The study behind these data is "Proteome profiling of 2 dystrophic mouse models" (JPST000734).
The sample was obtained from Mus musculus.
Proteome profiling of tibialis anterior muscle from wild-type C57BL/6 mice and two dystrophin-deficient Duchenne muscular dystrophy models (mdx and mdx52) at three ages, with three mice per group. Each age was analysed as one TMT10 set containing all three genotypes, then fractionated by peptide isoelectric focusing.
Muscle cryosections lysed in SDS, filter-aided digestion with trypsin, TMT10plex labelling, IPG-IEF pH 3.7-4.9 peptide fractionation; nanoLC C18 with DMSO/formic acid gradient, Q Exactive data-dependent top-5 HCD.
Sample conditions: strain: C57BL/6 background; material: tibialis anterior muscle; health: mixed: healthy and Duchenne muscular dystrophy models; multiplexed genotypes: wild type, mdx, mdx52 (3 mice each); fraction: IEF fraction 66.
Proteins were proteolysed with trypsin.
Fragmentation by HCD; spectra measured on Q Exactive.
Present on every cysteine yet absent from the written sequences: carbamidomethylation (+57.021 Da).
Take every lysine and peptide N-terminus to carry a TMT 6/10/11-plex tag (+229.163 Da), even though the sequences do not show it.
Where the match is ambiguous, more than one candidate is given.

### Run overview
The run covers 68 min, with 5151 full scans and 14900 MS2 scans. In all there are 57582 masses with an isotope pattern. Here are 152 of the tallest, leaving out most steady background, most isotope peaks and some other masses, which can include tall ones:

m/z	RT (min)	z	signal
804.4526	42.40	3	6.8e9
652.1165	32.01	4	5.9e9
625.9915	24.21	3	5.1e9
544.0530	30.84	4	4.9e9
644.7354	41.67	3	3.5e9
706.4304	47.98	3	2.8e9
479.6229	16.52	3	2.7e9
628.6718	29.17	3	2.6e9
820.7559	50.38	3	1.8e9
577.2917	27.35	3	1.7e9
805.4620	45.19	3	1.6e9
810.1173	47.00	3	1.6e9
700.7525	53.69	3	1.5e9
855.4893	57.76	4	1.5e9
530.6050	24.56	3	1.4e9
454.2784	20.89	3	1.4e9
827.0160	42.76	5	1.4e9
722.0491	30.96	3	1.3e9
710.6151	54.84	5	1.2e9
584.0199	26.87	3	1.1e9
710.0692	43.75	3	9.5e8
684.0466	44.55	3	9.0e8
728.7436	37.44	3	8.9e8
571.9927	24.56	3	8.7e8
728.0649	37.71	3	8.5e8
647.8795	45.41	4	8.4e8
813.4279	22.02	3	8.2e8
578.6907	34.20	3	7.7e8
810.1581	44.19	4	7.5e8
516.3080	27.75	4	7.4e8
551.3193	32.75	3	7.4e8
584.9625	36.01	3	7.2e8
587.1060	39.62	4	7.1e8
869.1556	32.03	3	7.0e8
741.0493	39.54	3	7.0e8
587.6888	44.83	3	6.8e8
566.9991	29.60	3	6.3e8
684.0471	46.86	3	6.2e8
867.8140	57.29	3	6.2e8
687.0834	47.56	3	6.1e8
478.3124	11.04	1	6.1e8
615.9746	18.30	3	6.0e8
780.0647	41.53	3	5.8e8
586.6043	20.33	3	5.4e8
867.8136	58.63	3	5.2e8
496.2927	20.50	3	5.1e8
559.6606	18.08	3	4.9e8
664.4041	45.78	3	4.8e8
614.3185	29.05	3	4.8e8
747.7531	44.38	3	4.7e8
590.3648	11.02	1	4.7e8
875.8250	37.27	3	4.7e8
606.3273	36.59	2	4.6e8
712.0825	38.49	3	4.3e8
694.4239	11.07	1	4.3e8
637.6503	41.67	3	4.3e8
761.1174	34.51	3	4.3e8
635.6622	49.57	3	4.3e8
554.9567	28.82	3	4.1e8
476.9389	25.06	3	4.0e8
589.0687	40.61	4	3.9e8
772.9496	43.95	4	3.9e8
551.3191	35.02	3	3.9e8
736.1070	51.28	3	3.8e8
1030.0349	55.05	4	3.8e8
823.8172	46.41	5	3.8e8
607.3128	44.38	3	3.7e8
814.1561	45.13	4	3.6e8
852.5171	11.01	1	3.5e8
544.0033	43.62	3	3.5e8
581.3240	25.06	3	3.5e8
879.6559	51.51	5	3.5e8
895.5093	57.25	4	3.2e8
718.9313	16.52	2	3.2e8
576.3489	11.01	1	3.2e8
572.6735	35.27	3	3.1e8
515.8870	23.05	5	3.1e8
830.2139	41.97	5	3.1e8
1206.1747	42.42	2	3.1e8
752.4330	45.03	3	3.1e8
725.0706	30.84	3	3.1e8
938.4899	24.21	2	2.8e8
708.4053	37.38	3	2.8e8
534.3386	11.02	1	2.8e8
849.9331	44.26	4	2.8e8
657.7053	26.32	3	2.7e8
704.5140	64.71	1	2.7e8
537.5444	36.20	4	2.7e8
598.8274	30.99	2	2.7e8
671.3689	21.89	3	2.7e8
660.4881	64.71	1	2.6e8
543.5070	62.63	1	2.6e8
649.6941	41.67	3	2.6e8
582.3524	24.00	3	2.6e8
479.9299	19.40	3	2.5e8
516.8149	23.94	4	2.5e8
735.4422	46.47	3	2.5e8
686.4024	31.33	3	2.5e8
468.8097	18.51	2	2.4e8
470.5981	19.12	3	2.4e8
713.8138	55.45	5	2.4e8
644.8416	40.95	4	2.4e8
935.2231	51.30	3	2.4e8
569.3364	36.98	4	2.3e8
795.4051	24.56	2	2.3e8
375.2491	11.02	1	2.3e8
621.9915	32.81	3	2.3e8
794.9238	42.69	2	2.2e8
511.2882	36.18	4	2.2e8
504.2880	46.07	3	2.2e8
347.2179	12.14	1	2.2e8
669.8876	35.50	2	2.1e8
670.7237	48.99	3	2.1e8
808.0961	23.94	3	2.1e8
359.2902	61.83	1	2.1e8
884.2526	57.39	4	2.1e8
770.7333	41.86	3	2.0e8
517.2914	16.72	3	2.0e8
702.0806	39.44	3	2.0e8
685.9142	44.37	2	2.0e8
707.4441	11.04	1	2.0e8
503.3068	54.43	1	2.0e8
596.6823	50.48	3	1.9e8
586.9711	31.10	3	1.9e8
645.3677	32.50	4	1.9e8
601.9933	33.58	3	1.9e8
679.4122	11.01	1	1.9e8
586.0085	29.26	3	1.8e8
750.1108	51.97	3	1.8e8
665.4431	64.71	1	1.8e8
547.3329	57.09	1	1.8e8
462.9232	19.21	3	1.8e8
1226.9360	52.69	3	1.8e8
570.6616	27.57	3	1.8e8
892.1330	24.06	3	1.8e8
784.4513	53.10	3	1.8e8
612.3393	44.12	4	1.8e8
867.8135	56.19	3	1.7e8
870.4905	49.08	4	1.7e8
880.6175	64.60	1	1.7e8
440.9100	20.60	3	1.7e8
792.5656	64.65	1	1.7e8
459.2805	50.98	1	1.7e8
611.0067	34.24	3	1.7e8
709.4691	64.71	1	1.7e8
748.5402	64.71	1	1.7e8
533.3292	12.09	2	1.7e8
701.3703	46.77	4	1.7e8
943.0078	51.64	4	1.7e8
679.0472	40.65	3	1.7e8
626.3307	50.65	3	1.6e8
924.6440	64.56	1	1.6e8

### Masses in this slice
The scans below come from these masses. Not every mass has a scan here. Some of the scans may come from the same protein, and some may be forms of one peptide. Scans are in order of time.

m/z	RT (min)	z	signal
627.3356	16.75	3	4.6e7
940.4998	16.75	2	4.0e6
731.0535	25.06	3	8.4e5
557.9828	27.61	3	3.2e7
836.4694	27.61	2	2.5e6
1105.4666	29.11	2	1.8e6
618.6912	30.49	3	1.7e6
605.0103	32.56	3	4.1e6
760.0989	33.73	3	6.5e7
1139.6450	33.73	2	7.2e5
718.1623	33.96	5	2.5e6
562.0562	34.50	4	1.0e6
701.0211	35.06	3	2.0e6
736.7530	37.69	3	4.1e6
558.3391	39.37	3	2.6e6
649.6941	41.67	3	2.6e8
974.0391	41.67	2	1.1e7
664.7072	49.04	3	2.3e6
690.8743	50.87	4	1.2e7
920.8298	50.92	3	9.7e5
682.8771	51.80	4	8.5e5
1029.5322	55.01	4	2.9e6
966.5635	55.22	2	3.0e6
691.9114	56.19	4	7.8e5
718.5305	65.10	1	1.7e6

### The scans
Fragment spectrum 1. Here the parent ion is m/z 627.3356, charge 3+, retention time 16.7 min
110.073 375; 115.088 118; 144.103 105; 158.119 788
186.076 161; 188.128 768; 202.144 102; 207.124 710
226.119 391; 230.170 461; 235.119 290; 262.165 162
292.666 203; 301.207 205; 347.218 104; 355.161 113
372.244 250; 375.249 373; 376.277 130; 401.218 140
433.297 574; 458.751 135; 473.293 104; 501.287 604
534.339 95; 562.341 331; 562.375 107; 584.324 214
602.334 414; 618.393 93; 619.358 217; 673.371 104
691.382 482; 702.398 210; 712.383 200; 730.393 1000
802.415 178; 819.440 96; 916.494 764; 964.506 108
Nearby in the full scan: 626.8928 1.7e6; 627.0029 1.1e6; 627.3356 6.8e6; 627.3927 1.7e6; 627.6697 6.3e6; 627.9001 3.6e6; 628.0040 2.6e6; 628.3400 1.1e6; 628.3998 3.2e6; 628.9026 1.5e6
Best match: AAETQPHPQEEGK, very strong, 99%
Source protein: Cardiomyopathy-associated protein 5 (Cmya5, E9QLJ0)
What each peak is:
110.073 375 [imm(H)]; 115.088 118 [unknown]; 144.103 105 [unknown]; 158.119 788 [unknown]
186.076 161 [unknown]; 188.128 768 [unknown]; 202.144 102 [unknown]; 207.124 710 [PH-CO internal]
226.119 391 [QP internal]; 230.170 461 [intact tag]; 235.119 290 [PH internal]; 262.165 162 [unknown]
292.666 203 [unknown]; 301.207 205 [b1]; 347.218 104 [unknown]; 355.161 113 [PQE internal]
372.244 250 [b2]; 375.249 373 [unknown]; 376.277 130 [y1]; 401.218 140 [y5-H2O++]
433.297 574 [y2]; 458.751 135 [y6++]; 473.293 104 [a3]; 501.287 604 [b3]
534.339 95 [unknown]; 562.341 331 [y3]; 562.375 107 [unknown]; 584.324 214 [b4-H2O]
602.334 414 [b4]; 618.393 93 [unknown]; 619.358 217 [unknown]; 673.371 104 [y4-H2O]
691.382 482 [y4]; 702.398 210 [a5]; 712.383 200 [b5-H2O]; 730.393 1000 [b5]
802.415 178 [y5-NH3]; 819.440 96 [y5]; 916.494 764 [y6]; 964.506 108 [b7]

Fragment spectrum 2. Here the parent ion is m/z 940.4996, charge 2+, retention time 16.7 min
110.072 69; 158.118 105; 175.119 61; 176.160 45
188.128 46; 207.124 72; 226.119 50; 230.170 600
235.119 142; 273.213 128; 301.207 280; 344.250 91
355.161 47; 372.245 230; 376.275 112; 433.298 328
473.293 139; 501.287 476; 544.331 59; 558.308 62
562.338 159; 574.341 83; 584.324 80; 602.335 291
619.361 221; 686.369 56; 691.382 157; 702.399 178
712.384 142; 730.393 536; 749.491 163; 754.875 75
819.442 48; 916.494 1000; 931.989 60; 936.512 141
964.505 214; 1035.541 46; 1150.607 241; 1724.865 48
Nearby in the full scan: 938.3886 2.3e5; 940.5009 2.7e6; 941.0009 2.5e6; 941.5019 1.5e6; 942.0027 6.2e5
Same neutral mass as scan 1, in a different charge state and at about the same time. Recurring here: that scan's b5, b7, y1, y2, y3, y4, y5 and y6.
Best match: AAETQPHPQEEGK, very strong, 99%
Source protein: Cardiomyopathy-associated protein 5 (Cmya5, E9QLJ0)
What each peak is:
110.072 69 [imm(H)]; 158.118 105 [unknown]; 175.119 61 [unknown]; 176.160 45 [unknown]
188.128 46 [unknown]; 207.124 72 [PH-CO internal]; 226.119 50 [QP internal]; 230.170 600 [intact tag]
235.119 142 [PH internal]; 273.213 128 [a1]; 301.207 280 [b1]; 344.250 91 [a2]
355.161 47 [PQE internal]; 372.245 230 [b2]; 376.275 112 [y1]; 433.298 328 [y2]
473.293 139 [a3]; 501.287 476 [b3]; 544.331 59 [y3-H2O]; 558.308 62 [unknown]
562.338 159 [y3]; 574.341 83 [a4]; 584.324 80 [b4-H2O]; 602.335 291 [b4]
619.361 221 [unknown]; 686.369 56 [unknown]; 691.382 157 [y4]; 702.399 178 [a5]
712.384 142 [b5-H2O]; 730.393 536 [b5]; 749.491 163 [unknown]; 754.875 75 [y11++]
819.442 48 [y5]; 916.494 1000 [y6]; 931.989 60 [p-NH3++]; 936.512 141 [a7]
964.505 214 [b7]; 1035.541 46 [y7-H2O]; 1150.607 241 [y8]; 1724.865 48 [unknown]

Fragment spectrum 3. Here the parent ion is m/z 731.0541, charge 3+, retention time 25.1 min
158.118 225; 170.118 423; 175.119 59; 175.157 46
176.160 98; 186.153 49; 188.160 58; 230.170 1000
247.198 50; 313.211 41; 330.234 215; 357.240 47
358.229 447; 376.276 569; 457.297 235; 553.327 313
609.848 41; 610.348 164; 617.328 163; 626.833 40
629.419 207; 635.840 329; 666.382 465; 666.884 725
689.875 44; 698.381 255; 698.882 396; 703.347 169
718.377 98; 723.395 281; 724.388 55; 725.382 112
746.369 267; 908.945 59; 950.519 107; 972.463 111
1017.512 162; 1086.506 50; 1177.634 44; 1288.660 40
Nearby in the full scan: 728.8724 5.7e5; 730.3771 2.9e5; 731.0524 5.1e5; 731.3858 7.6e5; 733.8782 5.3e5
Best match: QVCEPENPCKDK, very strong, 99%
Source protein: Thrombospondin-2 (Thbs2, Q03350)
What each peak is:
158.118 225 [unknown]; 170.118 423 [unknown]; 175.119 59 [unknown]; 175.157 46 [unknown]
176.160 98 [unknown]; 186.153 49 [unknown]; 188.160 58 [unknown]; 230.170 1000 [intact tag]
247.198 50 [unknown]; 313.211 41 [unknown]; 330.234 215 [a1]; 357.240 47 [unknown]
358.229 447 [b1]; 376.276 569 [y1]; 457.297 235 [b2]; 553.327 313 [y5++]
609.848 41 [unknown]; 610.348 164 [y6++]; 617.328 163 [b3]; 626.833 40 [unknown]
629.419 207 [unknown]; 635.840 329 [unknown]; 666.382 465 [unknown]; 666.884 725 [unknown]
689.875 44 [unknown]; 698.381 255 [unknown]; 698.882 396 [unknown]; 703.347 169 [unknown]
718.377 98 [a4]; 723.395 281 [y8++]; 724.388 55 [unknown]; 725.382 112 [p-NH3+++]
746.369 267 [b4]; 908.945 59 [y11-NH3++]; 950.519 107 [unknown]; 972.463 111 [b6]
1017.512 162 [unknown]; 1086.506 50 [b7]; 1177.634 44 [unknown]; 1288.660 40 [unknown]

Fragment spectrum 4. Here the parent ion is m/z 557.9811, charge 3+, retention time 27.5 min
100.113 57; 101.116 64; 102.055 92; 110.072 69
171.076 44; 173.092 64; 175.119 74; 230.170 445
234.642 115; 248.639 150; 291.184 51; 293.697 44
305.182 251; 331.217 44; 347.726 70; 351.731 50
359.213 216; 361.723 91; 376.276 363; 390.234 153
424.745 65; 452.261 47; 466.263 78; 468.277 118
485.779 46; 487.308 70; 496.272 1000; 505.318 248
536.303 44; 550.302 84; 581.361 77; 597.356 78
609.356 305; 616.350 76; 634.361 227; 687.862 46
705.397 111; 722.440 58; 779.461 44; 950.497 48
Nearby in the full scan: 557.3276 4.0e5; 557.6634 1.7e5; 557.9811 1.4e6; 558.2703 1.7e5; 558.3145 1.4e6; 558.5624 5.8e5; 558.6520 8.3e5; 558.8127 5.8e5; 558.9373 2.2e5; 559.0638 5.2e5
Best match: EHLLGSTAEEK, very strong, 99%
Source protein: Eukaryotic translation elongation factor 1 epsilon-1 (Eef1e1, Q9D1M4)
What each peak is:
100.113 57 [unknown]; 101.116 64 [unknown]; 102.055 92 [imm(E)]; 110.072 69 [imm(H)]
171.076 44 [unknown]; 173.092 64 [TA internal]; 175.119 74 [unknown]; 230.170 445 [intact tag]
234.642 115 [unknown]; 248.639 150 [b2++]; 291.184 51 [unknown]; 293.697 44 [unknown]
305.182 251 [b3++]; 331.217 44 [a1]; 347.726 70 [unknown]; 351.731 50 [unknown]
359.213 216 [b1]; 361.723 91 [b4++]; 376.276 363 [y1]; 390.234 153 [b5++]
424.745 65 [b6-H2O++]; 452.261 47 [unknown]; 466.263 78 [unknown]; 468.277 118 [a2]
485.779 46 [unknown]; 487.308 70 [y2-H2O]; 496.272 1000 [b2]; 505.318 248 [y2]
536.303 44 [unknown]; 550.302 84 [unknown]; 581.361 77 [a3]; 597.356 78 [unknown]
609.356 305 [b3]; 616.350 76 [y3-H2O]; 634.361 227 [y3]; 687.862 46 [unknown]
705.397 111 [y4]; 722.440 58 [b4]; 779.461 44 [b5]; 950.497 48 [y7]

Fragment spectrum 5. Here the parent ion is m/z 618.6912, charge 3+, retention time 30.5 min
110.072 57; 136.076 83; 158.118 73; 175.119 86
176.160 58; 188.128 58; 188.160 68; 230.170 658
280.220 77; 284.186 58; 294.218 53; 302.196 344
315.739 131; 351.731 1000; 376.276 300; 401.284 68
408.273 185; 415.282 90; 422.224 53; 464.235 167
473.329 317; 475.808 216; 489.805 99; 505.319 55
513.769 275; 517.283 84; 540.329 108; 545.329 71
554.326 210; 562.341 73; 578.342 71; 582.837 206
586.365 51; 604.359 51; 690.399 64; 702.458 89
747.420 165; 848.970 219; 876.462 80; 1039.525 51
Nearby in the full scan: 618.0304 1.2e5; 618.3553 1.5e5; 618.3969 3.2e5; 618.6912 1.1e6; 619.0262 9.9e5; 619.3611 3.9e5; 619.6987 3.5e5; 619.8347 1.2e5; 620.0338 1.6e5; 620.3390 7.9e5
Best match: KDLYEGAGGEK, very strong, 99%
Source protein: Cardiomyopathy-associated protein 5 (Cmya5, E9QLJ0)
What each peak is:
110.072 57 [unknown]; 136.076 83 [imm(Y)]; 158.118 73 [unknown]; 175.119 86 [unknown]
176.160 58 [unknown]; 188.128 58 [unknown]; 188.160 68 [unknown]; 230.170 658 [intact tag]
280.220 77 [unknown]; 284.186 58 [unknown]; 294.218 53 [b1++]; 302.196 344 [unknown]
315.739 131 [unknown]; 351.731 1000 [b2++]; 376.276 300 [y1]; 401.284 68 [unknown]
408.273 185 [b3++]; 415.282 90 [unknown]; 422.224 53 [unknown]; 464.235 167 [unknown]
473.329 317 [unknown]; 475.808 216 [unknown]; 489.805 99 [b4++]; 505.319 55 [y2]
513.769 275 [unknown]; 517.283 84 [unknown]; 540.329 108 [unknown]; 545.329 71 [unknown]
554.326 210 [b5++]; 562.341 73 [y3]; 578.342 71 [unknown]; 582.837 206 [b6++]
586.365 51 [unknown]; 604.359 51 [unknown]; 690.399 64 [y5]; 702.458 89 [b2]
747.420 165 [y6]; 848.970 219 [unknown]; 876.462 80 [y7]; 1039.525 51 [y8]

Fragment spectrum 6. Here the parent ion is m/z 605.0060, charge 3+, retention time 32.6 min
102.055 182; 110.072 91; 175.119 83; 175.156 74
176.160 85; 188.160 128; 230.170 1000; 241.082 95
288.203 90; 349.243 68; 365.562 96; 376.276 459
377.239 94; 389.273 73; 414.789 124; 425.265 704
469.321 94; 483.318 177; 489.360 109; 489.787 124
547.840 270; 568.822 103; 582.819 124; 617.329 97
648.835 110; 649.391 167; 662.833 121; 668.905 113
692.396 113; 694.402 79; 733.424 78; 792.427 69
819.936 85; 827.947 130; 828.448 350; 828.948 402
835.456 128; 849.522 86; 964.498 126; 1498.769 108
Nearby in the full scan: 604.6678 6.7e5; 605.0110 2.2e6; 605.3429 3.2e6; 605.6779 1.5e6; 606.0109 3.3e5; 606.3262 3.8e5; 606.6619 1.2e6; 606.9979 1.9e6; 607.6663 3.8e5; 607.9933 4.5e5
Best match: FKDEGECIK, strong, 90%
Source protein: A-kinase anchor protein 6 (Akap6, Q2VEB4)
What each peak is:
102.055 182 [imm(E)]; 110.072 91 [unknown]; 175.119 83 [unknown]; 175.156 74 [unknown]
176.160 85 [unknown]; 188.160 128 [unknown]; 230.170 1000 [intact tag]; 241.082 95 [unknown]
288.203 90 [unknown]; 349.243 68 [a1]; 365.562 96 [unknown]; 376.276 459 [y1]
377.239 94 [b1]; 389.273 73 [unknown]; 414.789 124 [unknown]; 425.265 704 [b3++]
469.321 94 [unknown]; 483.318 177 [unknown]; 489.360 109 [y2]; 489.787 124 [b4++]
547.840 270 [unknown]; 568.822 103 [unknown]; 582.819 124 [b6++]; 617.329 97 [unknown]
648.835 110 [unknown]; 649.391 167 [y3]; 662.833 121 [b7++]; 668.905 113 [unknown]
692.396 113 [unknown]; 694.402 79 [unknown]; 733.424 78 [unknown]; 792.427 69 [unknown]
819.936 85 [unknown]; 827.947 130 [unknown]; 828.448 350 [unknown]; 828.948 402 [unknown]
835.456 128 [y5]; 849.522 86 [b3]; 964.498 126 [y6]; 1498.769 108 [unknown]

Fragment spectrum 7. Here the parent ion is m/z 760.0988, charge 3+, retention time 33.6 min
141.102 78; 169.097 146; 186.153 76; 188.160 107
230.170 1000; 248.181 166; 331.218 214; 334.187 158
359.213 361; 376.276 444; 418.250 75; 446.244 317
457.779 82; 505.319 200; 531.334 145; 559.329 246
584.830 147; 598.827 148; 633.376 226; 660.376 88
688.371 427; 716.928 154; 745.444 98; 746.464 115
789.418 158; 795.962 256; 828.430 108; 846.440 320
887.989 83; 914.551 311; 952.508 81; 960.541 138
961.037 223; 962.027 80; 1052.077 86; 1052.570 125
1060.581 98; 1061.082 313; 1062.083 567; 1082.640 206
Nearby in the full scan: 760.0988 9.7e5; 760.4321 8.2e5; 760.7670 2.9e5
Best match: ESLETGPPRPAPAIQEK, very strong, 99%
Source protein: Cardiomyopathy-associated protein 5 (Cmya5, E9QLJ0)
What each peak is:
141.102 78 [PA-CO internal]; 169.097 146 [PA internal]; 186.153 76 [unknown]; 188.160 107 [unknown]
230.170 1000 [intact tag]; 248.181 166 [unknown]; 331.218 214 [a1]; 334.187 158 [unknown]
359.213 361 [b1]; 376.276 444 [y1]; 418.250 75 [a2]; 446.244 317 [b2]
457.779 82 [y6++]; 505.319 200 [y2]; 531.334 145 [a3]; 559.329 246 [b3]
584.830 147 [unknown]; 598.827 148 [b9++]; 633.376 226 [y3]; 660.376 88 [a4]
688.371 427 [b4]; 716.928 154 [y11++]; 745.444 98 [y12++]; 746.464 115 [y4]
789.418 158 [b5]; 795.962 256 [y13++]; 828.430 108 [b6-H2O]; 846.440 320 [b6]
887.989 83 [unknown]; 914.551 311 [y6]; 952.508 81 [unknown]; 960.541 138 [y16++]
961.037 223 [y16++ 13C]; 962.027 80 [unknown]; 1052.077 86 [unknown]; 1052.570 125 [unknown]
1060.581 98 [unknown]; 1061.082 313 [unknown]; 1062.083 567 [unknown]; 1082.640 206 [y8]

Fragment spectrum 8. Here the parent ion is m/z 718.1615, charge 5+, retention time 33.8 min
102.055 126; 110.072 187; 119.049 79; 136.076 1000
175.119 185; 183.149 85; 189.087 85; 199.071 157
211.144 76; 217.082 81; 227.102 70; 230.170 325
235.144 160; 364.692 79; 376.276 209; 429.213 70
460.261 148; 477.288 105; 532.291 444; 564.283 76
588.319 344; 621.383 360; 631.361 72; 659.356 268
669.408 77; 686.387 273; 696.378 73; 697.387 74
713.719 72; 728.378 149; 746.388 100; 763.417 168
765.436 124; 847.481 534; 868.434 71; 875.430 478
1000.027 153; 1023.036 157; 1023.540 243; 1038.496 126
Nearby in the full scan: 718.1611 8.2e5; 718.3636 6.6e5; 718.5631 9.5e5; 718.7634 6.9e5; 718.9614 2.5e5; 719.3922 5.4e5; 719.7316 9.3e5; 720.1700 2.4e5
Best match: TEQASEYVTSSEPIVHREEEHAPEPIVHR as its M+1 isotope, strong, 90%
Source protein: Cardiomyopathy-associated protein 5 (Cmya5, E9QLJ0)
What each peak is:
102.055 126 [imm(E)]; 110.072 187 [imm(H)]; 119.049 79 [unknown]; 136.076 1000 [imm(Y)]
175.119 185 [y1]; 183.149 85 [PI-CO internal]; 189.087 85 [TS internal]; 199.071 157 [SE-H2O internal]
211.144 76 [PI internal]; 217.082 81 [SE internal]; 227.102 70 [EP internal]; 230.170 325 [intact tag]
235.144 160 [unknown]; 364.692 79 [unknown]; 376.276 209 [unknown]; 429.213 70 [unknown]
460.261 148 [b2]; 477.288 105 [unknown]; 532.291 444 [unknown]; 564.283 76 [unknown]
588.319 344 [b3]; 621.383 360 [y5]; 631.361 72 [a4]; 659.356 268 [b4]
669.408 77 [unknown]; 686.387 273 [unknown]; 696.378 73 [unknown]; 697.387 74 [unknown]
713.719 72 [unknown]; 728.378 149 [b5-H2O]; 746.388 100 [b5]; 763.417 168 [unknown]
765.436 124 [unknown]; 847.481 534 [y7]; 868.434 71 [y14++]; 875.430 478 [b6]
1000.027 153 [unknown]; 1023.036 157 [y17++]; 1023.540 243 [y17++ 13C]; 1038.496 126 [b7]

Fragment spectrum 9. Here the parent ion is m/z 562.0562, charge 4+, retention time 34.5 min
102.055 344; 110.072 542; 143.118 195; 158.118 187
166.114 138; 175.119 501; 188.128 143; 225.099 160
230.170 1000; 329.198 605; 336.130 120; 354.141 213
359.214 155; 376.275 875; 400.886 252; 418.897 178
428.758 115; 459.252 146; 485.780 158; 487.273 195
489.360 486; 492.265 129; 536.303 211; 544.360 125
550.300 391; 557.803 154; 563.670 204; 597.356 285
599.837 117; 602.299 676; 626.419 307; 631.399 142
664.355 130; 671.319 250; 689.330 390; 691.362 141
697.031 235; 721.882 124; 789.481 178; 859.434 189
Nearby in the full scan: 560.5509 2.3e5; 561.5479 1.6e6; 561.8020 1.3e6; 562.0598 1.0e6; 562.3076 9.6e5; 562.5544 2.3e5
Best match: EQDSLGLESHEYHIK as its M+2 isotope, strong, 90%
Source protein: Plexin-D1 (Plxnd1, Q3UH93)
What each peak is:
102.055 344 [imm(E)]; 110.072 542 [imm(H)]; 143.118 195 [unknown]; 158.118 187 [unknown]
166.114 138 [unknown]; 175.119 501 [unknown]; 188.128 143 [unknown]; 225.099 160 [unknown]
230.170 1000 [intact tag]; 329.198 605 [unknown]; 336.130 120 [ESH-H2O internal]; 354.141 213 [ESH internal]
359.214 155 [b1]; 376.275 875 [y1]; 400.886 252 [unknown]; 418.897 178 [unknown]
428.758 115 [unknown]; 459.252 146 [unknown]; 485.780 158 [unknown]; 487.273 195 [b2]
489.360 486 [y2]; 492.265 129 [unknown]; 536.303 211 [unknown]; 544.360 125 [unknown]
550.300 391 [unknown]; 557.803 154 [unknown]; 563.670 204 [unknown]; 597.356 285 [unknown]
599.837 117 [unknown]; 602.299 676 [b3]; 626.419 307 [y3]; 631.399 142 [unknown]
664.355 130 [unknown]; 671.319 250 [b4-H2O]; 689.330 390 [b4]; 691.362 141 [unknown]
697.031 235 [unknown]; 721.882 124 [unknown]; 789.481 178 [y4]; 859.434 189 [b6]

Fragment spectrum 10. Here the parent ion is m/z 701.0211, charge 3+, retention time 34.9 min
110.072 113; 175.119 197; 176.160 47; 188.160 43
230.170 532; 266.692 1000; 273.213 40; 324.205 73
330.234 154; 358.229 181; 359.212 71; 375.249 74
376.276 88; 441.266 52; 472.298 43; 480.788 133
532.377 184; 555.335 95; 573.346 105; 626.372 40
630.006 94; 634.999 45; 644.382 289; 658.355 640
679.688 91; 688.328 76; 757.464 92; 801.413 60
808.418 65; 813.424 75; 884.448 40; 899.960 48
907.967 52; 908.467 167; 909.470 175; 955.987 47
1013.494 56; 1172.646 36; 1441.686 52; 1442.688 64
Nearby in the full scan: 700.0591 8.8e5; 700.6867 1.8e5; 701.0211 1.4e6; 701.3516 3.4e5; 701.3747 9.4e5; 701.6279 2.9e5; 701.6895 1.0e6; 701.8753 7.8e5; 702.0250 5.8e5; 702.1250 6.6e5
Best match: QM(ox)SCLM(ox)EALEDKR, strong, 90%
Source protein: Golgi apparatus protein 1 (Glg1, Q61543)
What each peak is:
110.072 113 [unknown]; 175.119 197 [y1]; 176.160 47 [unknown]; 188.160 43 [unknown]
230.170 532 [intact tag]; 266.692 1000 [y2++]; 273.213 40 [unknown]; 324.205 73 [y3++]
330.234 154 [a1]; 358.229 181 [b1]; 359.212 71 [unknown]; 375.249 74 [unknown]
376.276 88 [unknown]; 441.266 52 [b2-CH4SO]; 472.298 43 [unknown]; 480.788 133 [y6++]
532.377 184 [y2]; 555.335 95 [unknown]; 573.346 105 [unknown]; 626.372 40 [unknown]
630.006 94 [unknown]; 634.999 45 [unknown]; 644.382 289 [unknown]; 658.355 640 [unknown]
679.688 91 [p-CH4SO+++]; 688.328 76 [b4-CH4SO]; 757.464 92 [unknown]; 801.413 60 [b5-CH4SO]
808.418 65 [unknown]; 813.424 75 [unknown]; 884.448 40 [unknown]; 899.960 48 [unknown]
907.967 52 [unknown]; 908.467 167 [unknown]; 909.470 175 [unknown]; 955.987 47 [unknown]
1013.494 56 [unknown]; 1172.646 36 [y8-CH4SO]; 1441.686 52 [unknown]; 1442.688 64 [unknown]

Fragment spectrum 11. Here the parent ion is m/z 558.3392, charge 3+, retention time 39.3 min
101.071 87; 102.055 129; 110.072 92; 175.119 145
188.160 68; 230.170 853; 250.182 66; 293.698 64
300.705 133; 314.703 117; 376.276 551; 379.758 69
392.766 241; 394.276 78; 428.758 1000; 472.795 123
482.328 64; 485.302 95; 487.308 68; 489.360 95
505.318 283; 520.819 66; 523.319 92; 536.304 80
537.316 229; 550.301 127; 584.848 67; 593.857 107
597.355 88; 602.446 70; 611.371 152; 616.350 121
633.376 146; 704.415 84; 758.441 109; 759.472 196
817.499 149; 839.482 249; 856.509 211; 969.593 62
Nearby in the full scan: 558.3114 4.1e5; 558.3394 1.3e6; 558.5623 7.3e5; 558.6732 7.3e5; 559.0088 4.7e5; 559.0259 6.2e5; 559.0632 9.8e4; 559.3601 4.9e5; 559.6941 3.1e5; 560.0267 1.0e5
Best match: LRELDLAQEK, very strong, 99%
Source protein: Phosphatidylinositol-4-phosphate 3-kinase catalytic subunit type 2 beta (Pik3c2b, E9QAN8)
What each peak is:
101.071 87 [imm(Q)]; 102.055 129 [imm(E)]; 110.072 92 [unknown]; 175.119 145 [unknown]
188.160 68 [unknown]; 230.170 853 [intact tag]; 250.182 66 [b2++]; 293.698 64 [unknown]
300.705 133 [unknown]; 314.703 117 [b3++]; 376.276 551 [y1]; 379.758 69 [unknown]
392.766 241 [unknown]; 394.276 78 [unknown]; 428.758 1000 [b5++]; 472.795 123 [unknown]
482.328 64 [b2-NH3]; 485.302 95 [b6++]; 487.308 68 [y2-H2O]; 489.360 95 [unknown]
505.318 283 [y2]; 520.819 66 [b7++]; 523.319 92 [unknown]; 536.304 80 [unknown]
537.316 229 [unknown]; 550.301 127 [unknown]; 584.848 67 [b8++]; 593.857 107 [unknown]
597.355 88 [unknown]; 602.446 70 [unknown]; 611.371 152 [b3-NH3]; 616.350 121 [y3-NH3]
633.376 146 [y3]; 704.415 84 [y4]; 758.441 109 [unknown]; 759.472 196 [unknown]
817.499 149 [y5]; 839.482 249 [b5-NH3]; 856.509 211 [b5]; 969.593 62 [b6]

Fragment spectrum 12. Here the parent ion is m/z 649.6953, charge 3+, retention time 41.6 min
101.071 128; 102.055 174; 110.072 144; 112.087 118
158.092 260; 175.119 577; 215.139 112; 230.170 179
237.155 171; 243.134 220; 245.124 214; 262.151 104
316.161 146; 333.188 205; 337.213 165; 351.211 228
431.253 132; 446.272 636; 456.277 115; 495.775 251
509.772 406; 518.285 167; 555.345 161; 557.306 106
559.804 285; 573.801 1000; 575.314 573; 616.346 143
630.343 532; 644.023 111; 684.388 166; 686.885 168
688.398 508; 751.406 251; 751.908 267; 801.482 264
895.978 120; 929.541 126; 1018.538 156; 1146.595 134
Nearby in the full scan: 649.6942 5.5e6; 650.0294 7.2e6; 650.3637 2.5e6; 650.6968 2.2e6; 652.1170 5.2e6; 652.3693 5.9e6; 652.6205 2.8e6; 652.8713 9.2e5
Best match: SRVESTEQLIEIASR, very strong, 99%
Source protein: Laminin subunit gamma-1 (Lamc1, P02468)
What each peak is:
101.071 128 [imm(Q)]; 102.055 174 [imm(E)]; 110.072 144 [unknown]; 112.087 118 [imm(R-NH3)]
158.092 260 [y1-NH3]; 175.119 577 [y1]; 215.139 112 [IE-CO internal]; 230.170 179 [intact tag]
237.155 171 [b2++]; 243.134 220 [IE internal]; 245.124 214 [y2-NH3]; 262.151 104 [y2]
316.161 146 [y3-NH3]; 333.188 205 [y3]; 337.213 165 [unknown]; 351.211 228 [b4++]
431.253 132 [unknown]; 446.272 636 [y4]; 456.277 115 [b2-NH3]; 495.775 251 [unknown]
509.772 406 [b7++]; 518.285 167 [unknown]; 555.345 161 [b3-NH3]; 557.306 106 [y5-H2O]
559.804 285 [unknown]; 573.801 1000 [b8++]; 575.314 573 [y5]; 616.346 143 [unknown]
630.343 532 [b9++]; 644.023 111 [p-NH3+++]; 684.388 166 [b4-NH3]; 686.885 168 [b10++]
688.398 508 [y6]; 751.406 251 [b11++]; 751.908 267 [b11++ 13C]; 801.482 264 [y7]
895.978 120 [unknown]; 929.541 126 [y8]; 1018.538 156 [b7]; 1146.595 134 [b8]

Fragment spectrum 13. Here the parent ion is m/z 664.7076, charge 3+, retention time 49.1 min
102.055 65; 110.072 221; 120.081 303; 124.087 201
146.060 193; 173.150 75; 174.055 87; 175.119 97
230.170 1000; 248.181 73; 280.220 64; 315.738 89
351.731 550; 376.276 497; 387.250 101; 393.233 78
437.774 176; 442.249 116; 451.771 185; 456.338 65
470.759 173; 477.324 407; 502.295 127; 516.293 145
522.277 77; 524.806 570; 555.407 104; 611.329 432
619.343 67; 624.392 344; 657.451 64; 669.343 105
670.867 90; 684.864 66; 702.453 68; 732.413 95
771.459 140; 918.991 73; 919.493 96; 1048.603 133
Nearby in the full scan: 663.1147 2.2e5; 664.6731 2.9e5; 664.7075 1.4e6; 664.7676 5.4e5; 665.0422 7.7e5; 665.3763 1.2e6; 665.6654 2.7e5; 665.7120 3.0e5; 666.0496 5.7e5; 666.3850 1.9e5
Best match: KDAEEW(kyn)FFTK, strong, 90%
Source protein: Keratin, type I cytoskeletal 42 (Krt42, Q6IFX2) (or a close relative)
What each peak is:
102.055 65 [imm(E)]; 110.072 221 [unknown]; 120.081 303 [imm(F)]; 124.087 201 [unknown]
146.060 193 [unknown]; 173.150 75 [unknown]; 174.055 87 [unknown]; 175.119 97 [unknown]
230.170 1000 [intact tag]; 248.181 73 [unknown]; 280.220 64 [unknown]; 315.738 89 [unknown]
351.731 550 [b2++]; 376.276 497 [y1]; 387.250 101 [b3++]; 393.233 78 [unknown]
437.774 176 [unknown]; 442.249 116 [unknown]; 451.771 185 [b4++]; 456.338 65 [unknown]
470.759 173 [unknown]; 477.324 407 [y2]; 502.295 127 [unknown]; 516.293 145 [b5++]
522.277 77 [unknown]; 524.806 570 [unknown]; 555.407 104 [unknown]; 611.329 432 [b6++]
619.343 67 [unknown]; 624.392 344 [y3]; 657.451 64 [unknown]; 669.343 105 [unknown]
670.867 90 [unknown]; 684.864 66 [b7++]; 702.453 68 [b2]; 732.413 95 [unknown]
771.459 140 [y4]; 918.991 73 [unknown]; 919.493 96 [unknown]; 1048.603 133 [unknown]

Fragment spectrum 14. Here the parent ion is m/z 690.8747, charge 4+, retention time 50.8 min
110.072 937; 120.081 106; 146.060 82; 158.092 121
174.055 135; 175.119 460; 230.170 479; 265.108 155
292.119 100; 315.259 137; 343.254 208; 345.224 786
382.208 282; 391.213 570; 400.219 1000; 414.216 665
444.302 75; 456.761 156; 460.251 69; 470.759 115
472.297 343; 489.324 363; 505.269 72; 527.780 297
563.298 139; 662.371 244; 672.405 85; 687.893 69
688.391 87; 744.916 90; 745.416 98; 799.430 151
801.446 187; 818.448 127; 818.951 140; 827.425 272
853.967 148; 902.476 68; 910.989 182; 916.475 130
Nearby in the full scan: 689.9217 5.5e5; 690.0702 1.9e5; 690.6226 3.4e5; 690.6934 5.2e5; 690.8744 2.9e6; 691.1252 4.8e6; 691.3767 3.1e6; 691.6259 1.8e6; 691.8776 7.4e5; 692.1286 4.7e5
Best match: IEW(diox)HLNAFNTKDEVIDAVR, strong, 90%
Source protein: Collagen alpha-1(XIV) chain (Col14a1, Q80X19)
What each peak is:
110.072 937 [imm(H)]; 120.081 106 [imm(F)]; 146.060 82 [unknown]; 158.092 121 [y1-NH3]
174.055 135 [unknown]; 175.119 460 [y1]; 230.170 479 [intact tag]; 265.108 155 [unknown]
292.119 100 [unknown]; 315.259 137 [a1]; 343.254 208 [b1]; 345.224 786 [y3]
382.208 282 [unknown]; 391.213 570 [unknown]; 400.219 1000 [unknown]; 414.216 665 [b4++]
444.302 75 [a2]; 456.761 156 [unknown]; 460.251 69 [y4]; 470.759 115 [b5++]
472.297 343 [b2]; 489.324 363 [unknown]; 505.269 72 [unknown]; 527.780 297 [b6++]
563.298 139 [b7++]; 662.371 244 [a3]; 672.405 85 [y6]; 687.893 69 [y10++]
688.391 87 [y10++ 13C]; 744.916 90 [y11++]; 745.416 98 [y11++ 13C]; 799.430 151 [a4]
801.446 187 [y7]; 818.448 127 [y12++]; 818.951 140 [y12++ 13C]; 827.425 272 [b4]
853.967 148 [y13++]; 902.476 68 [y14-NH3++]; 910.989 182 [y14++]; 916.475 130 [y8]

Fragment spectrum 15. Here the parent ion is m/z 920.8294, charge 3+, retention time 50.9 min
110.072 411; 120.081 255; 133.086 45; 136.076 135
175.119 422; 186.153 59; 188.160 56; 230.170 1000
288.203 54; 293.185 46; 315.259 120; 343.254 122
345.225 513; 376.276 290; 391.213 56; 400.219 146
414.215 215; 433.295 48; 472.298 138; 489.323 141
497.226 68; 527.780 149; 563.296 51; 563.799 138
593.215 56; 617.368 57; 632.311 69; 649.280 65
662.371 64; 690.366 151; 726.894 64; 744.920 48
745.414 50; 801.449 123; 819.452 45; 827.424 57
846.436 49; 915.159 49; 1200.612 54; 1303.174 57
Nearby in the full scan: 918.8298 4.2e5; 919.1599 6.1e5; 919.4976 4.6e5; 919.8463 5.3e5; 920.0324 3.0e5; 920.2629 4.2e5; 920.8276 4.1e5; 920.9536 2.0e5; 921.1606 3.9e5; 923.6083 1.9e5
Same neutral mass as scan 14, at another charge and at about the same time. The peaks in common include scan 14's b4, b4++, b6++, b7++, y1, y3, y7 and y11++.
Best match: IEW(diox)HLNAFNTKDEVIDAVR, strong, 90%
Source protein: Collagen alpha-1(XIV) chain (Col14a1, Q80X19)
What each peak is:
110.072 411 [imm(H)]; 120.081 255 [imm(F)]; 133.086 45 [unknown]; 136.076 135 [unknown]
175.119 422 [y1]; 186.153 59 [unknown]; 188.160 56 [unknown]; 230.170 1000 [intact tag]
288.203 54 [unknown]; 293.185 46 [unknown]; 315.259 120 [a1]; 343.254 122 [b1]
345.225 513 [y3]; 376.276 290 [unknown]; 391.213 56 [unknown]; 400.219 146 [unknown]
414.215 215 [b4++]; 433.295 48 [unknown]; 472.298 138 [b2]; 489.323 141 [unknown]
497.226 68 [unknown]; 527.780 149 [b6++]; 563.296 51 [b7++]; 563.799 138 [unknown]
593.215 56 [unknown]; 617.368 57 [unknown]; 632.311 69 [unknown]; 649.280 65 [unknown]
662.371 64 [a3]; 690.366 151 [b3]; 726.894 64 [unknown]; 744.920 48 [y11++]
745.414 50 [unknown]; 801.449 123 [y7]; 819.452 45 [unknown]; 827.424 57 [b4]
846.436 49 [unknown]; 915.159 49 [p-NH3+++]; 1200.612 54 [y18-H2O++]; 1303.174 57 [unknown]

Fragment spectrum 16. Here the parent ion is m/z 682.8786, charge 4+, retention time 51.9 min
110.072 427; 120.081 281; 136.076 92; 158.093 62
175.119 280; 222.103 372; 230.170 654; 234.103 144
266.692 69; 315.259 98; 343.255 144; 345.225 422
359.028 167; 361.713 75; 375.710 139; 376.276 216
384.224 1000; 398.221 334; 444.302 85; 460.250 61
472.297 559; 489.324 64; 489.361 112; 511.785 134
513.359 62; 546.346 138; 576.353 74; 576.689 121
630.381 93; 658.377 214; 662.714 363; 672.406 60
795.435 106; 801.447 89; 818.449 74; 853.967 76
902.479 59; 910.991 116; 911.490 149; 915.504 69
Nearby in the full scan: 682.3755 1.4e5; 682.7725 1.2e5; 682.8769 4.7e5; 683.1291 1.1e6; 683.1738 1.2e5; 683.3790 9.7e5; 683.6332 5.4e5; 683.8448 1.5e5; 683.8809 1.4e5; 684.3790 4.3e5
Against scan 15, the neutral mass is about 31.98 Da lighter. Recurring here: that scan's b1, b2, y1, y3 and y7. Shifted by that mass, divided by the ion's charge: that scan's b3 to 658.377, b4 to 795.435, b4++ to 398.221, b6++ to 511.785.
Best match: IEWHLNAFNTKDEVIDAVR, very strong, 99%
Source protein: Collagen alpha-1(XIV) chain (Col14a1, Q80X19)
What each peak is:
110.072 427 [imm(H)]; 120.081 281 [imm(F)]; 136.076 92 [unknown]; 158.093 62 [y1-NH3]
175.119 280 [y1]; 222.103 372 [unknown]; 230.170 654 [intact tag]; 234.103 144 [unknown]
266.692 69 [unknown]; 315.259 98 [a1]; 343.255 144 [b1]; 345.225 422 [y3]
359.028 167 [unknown]; 361.713 75 [unknown]; 375.710 139 [unknown]; 376.276 216 [unknown]
384.224 1000 [unknown]; 398.221 334 [b4++]; 444.302 85 [a2]; 460.250 61 [y4]
472.297 559 [b2]; 489.324 64 [unknown]; 489.361 112 [unknown]; 511.785 134 [b6++]
513.359 62 [unknown]; 546.346 138 [unknown]; 576.353 74 [unknown]; 576.689 121 [unknown]
630.381 93 [a3]; 658.377 214 [b3]; 662.714 363 [unknown]; 672.406 60 [y6]
795.435 106 [b4]; 801.447 89 [y7]; 818.449 74 [y12++]; 853.967 76 [y13++]
902.479 59 [y14-NH3++]; 910.991 116 [y14++]; 911.490 149 [y14++ 13C]; 915.504 69 [unknown]

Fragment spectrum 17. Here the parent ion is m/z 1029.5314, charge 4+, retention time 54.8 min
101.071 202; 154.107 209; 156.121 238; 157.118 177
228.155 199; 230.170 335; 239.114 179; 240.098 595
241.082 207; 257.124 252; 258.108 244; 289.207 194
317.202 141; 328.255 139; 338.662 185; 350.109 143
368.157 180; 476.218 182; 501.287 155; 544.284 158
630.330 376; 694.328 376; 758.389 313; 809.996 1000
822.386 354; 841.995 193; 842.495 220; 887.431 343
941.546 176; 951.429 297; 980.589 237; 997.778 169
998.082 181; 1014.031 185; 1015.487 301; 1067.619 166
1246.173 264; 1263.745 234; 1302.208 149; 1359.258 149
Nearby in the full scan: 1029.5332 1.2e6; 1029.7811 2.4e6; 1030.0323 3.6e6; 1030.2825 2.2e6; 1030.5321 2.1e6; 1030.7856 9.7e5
Best match: unassigned

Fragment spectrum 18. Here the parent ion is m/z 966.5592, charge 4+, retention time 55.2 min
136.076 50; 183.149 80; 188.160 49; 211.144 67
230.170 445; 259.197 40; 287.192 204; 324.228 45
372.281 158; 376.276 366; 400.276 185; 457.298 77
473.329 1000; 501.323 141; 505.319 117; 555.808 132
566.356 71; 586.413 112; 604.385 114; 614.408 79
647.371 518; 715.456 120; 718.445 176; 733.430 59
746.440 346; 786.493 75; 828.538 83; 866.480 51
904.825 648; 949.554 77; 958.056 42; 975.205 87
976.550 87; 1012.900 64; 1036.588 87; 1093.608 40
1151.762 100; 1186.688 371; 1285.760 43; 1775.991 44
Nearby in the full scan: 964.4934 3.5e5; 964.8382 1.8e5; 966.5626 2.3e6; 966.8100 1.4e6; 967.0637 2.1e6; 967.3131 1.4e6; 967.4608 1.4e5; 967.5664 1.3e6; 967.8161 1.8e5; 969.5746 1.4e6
Best match: GITITAYSPLGSPDRPSAKPEDPLLLEIPK, strong, 90%
Source protein: aldose reductase (Akr1b10, Q8BIV6)
What each peak is:
136.076 50 [imm(Y)]; 183.149 80 [PL-CO internal]; 188.160 49 [unknown]; 211.144 67 [PL internal]
230.170 445 [intact tag]; 259.197 40 [a1]; 287.192 204 [b1]; 324.228 45 [PLL internal]
372.281 158 [a2]; 376.276 366 [y1]; 400.276 185 [b2]; 457.298 77 [unknown]
473.329 1000 [y2]; 501.323 141 [b3]; 505.319 117 [unknown]; 555.808 132 [unknown]
566.356 71 [PLLLE internal]; 586.413 112 [y3]; 604.385 114 [unknown]; 614.408 79 [b4]
647.371 518 [unknown]; 715.456 120 [b5]; 718.445 176 [unknown]; 733.430 59 [unknown]
746.440 346 [unknown]; 786.493 75 [b6]; 828.538 83 [y5]; 866.480 51 [b21+++]
904.825 648 [b22+++]; 949.554 77 [b7]; 958.056 42 [unknown]; 975.205 87 [unknown]
976.550 87 [unknown]; 1012.900 64 [unknown]; 1036.588 87 [b8]; 1093.608 40 [unknown]
1151.762 100 [y8]; 1186.688 371 [unknown]; 1285.760 43 [unknown]; 1775.991 44 [unknown]

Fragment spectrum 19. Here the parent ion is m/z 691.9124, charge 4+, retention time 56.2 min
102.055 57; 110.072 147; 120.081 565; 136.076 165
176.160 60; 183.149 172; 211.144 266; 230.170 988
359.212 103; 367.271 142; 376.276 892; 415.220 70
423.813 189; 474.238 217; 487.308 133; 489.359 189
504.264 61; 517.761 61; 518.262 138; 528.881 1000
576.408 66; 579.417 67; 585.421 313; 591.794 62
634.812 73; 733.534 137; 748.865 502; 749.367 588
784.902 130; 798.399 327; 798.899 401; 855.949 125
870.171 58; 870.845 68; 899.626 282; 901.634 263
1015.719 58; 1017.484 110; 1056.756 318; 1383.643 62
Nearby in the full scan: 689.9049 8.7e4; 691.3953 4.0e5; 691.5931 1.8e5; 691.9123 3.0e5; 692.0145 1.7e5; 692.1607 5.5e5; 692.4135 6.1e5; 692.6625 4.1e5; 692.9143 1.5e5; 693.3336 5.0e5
Best match: EDRFQEFSDIVIPLIKK, very strong, 99%
Source protein: Proteasome adapter and scaffold protein ECM29 (Ecpas, Q6PDI5)
What each peak is:
102.055 57 [imm(E)]; 110.072 147 [unknown]; 120.081 565 [imm(F)]; 136.076 165 [unknown]
176.160 60 [unknown]; 183.149 172 [IP-CO internal]; 211.144 266 [IP internal]; 230.170 988 [intact tag]
359.212 103 [b1]; 367.271 142 [y2++]; 376.276 892 [y1]; 415.220 70 [SDIV internal]
423.813 189 [y3++]; 474.238 217 [b2]; 487.308 133 [unknown]; 489.359 189 [unknown]
504.264 61 [unknown]; 517.761 61 [b6++]; 518.262 138 [unknown]; 528.881 1000 [y5++]
576.408 66 [unknown]; 579.417 67 [unknown]; 585.421 313 [y6++]; 591.794 62 [unknown]
634.812 73 [b8++]; 733.534 137 [y2]; 748.865 502 [b10++]; 749.367 588 [b10++ 13C]
784.902 130 [unknown]; 798.399 327 [b11++]; 798.899 401 [b11++ 13C]; 855.949 125 [unknown]
870.171 58 [unknown]; 870.845 68 [unknown]; 899.626 282 [unknown]; 901.634 263 [unknown]
1015.719 58 [unknown]; 1017.484 110 [b6-NH3]; 1056.756 318 [y5]; 1383.643 62 [b9]

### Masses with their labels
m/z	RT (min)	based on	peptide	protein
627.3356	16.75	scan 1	AAETQPHPQEEGK	Cmya5
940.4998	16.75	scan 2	AAETQPHPQEEGK	Cmya5
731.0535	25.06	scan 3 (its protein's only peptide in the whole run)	QVCEPENPCKDK	Thbs2 (rests on one peptide)
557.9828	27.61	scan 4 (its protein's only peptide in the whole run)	EHLLGSTAEEK	Eef1e1 (rests on one peptide)
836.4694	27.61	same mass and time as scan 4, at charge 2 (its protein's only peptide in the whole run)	EHLLGSTAEEK	Eef1e1 (rests on one peptide)
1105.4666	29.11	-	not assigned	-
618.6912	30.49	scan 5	KDLYEGAGGEK	Cmya5
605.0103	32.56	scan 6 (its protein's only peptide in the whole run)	FKDEGECIK	Akap6 (rests on one peptide)
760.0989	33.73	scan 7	ESLETGPPRPAPAIQEK	Cmya5
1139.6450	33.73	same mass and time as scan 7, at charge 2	ESLETGPPRPAPAIQEK	Cmya5
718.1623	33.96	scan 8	TEQASEYVTSSEPIVHREEEHAPEPIVHR as its M+1 isotope	Cmya5
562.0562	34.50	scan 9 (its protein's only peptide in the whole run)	EQDSLGLESHEYHIK as its M+2 isotope	Plxnd1 (rests on one peptide)
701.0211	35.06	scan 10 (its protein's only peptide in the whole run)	QM(ox)SCLM(ox)EALEDKR	Glg1 (rests on one peptide)
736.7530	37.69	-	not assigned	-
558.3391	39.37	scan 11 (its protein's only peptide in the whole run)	LRELDLAQEK	Pik3c2b (rests on one peptide)
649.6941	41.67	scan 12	SRVESTEQLIEIASR	Lamc1
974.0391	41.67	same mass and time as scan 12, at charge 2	SRVESTEQLIEIASR	Lamc1
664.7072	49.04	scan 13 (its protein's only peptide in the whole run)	KDAEEW(kyn)FFTK	Krt42 (or a close relative) (rests on one peptide)
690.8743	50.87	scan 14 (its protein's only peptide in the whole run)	IEW(diox)HLNAFNTKDEVIDAVR	Col14a1 (rests on one peptide)
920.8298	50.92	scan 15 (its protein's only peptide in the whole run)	IEW(diox)HLNAFNTKDEVIDAVR	Col14a1 (rests on one peptide)
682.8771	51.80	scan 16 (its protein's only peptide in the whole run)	IEWHLNAFNTKDEVIDAVR	Col14a1 (rests on one peptide)
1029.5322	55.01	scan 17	not assigned	-
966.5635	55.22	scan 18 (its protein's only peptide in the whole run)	GITITAYSPLGSPDRPSAKPEDPLLLEIPK	Akr1b10 (rests on one peptide)
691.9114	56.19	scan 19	EDRFQEFSDIVIPLIKK	Ecpas
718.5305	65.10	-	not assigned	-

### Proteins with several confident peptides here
- Scans 1, 2, 5, 7 and 8: 4 peptides of Cardiomyopathy-associated protein 5 (Cmya5, E9QLJ0). These scans cover residues 434-450, 466-494, 2323-2335 and 2809-2819 of its 3676 residues.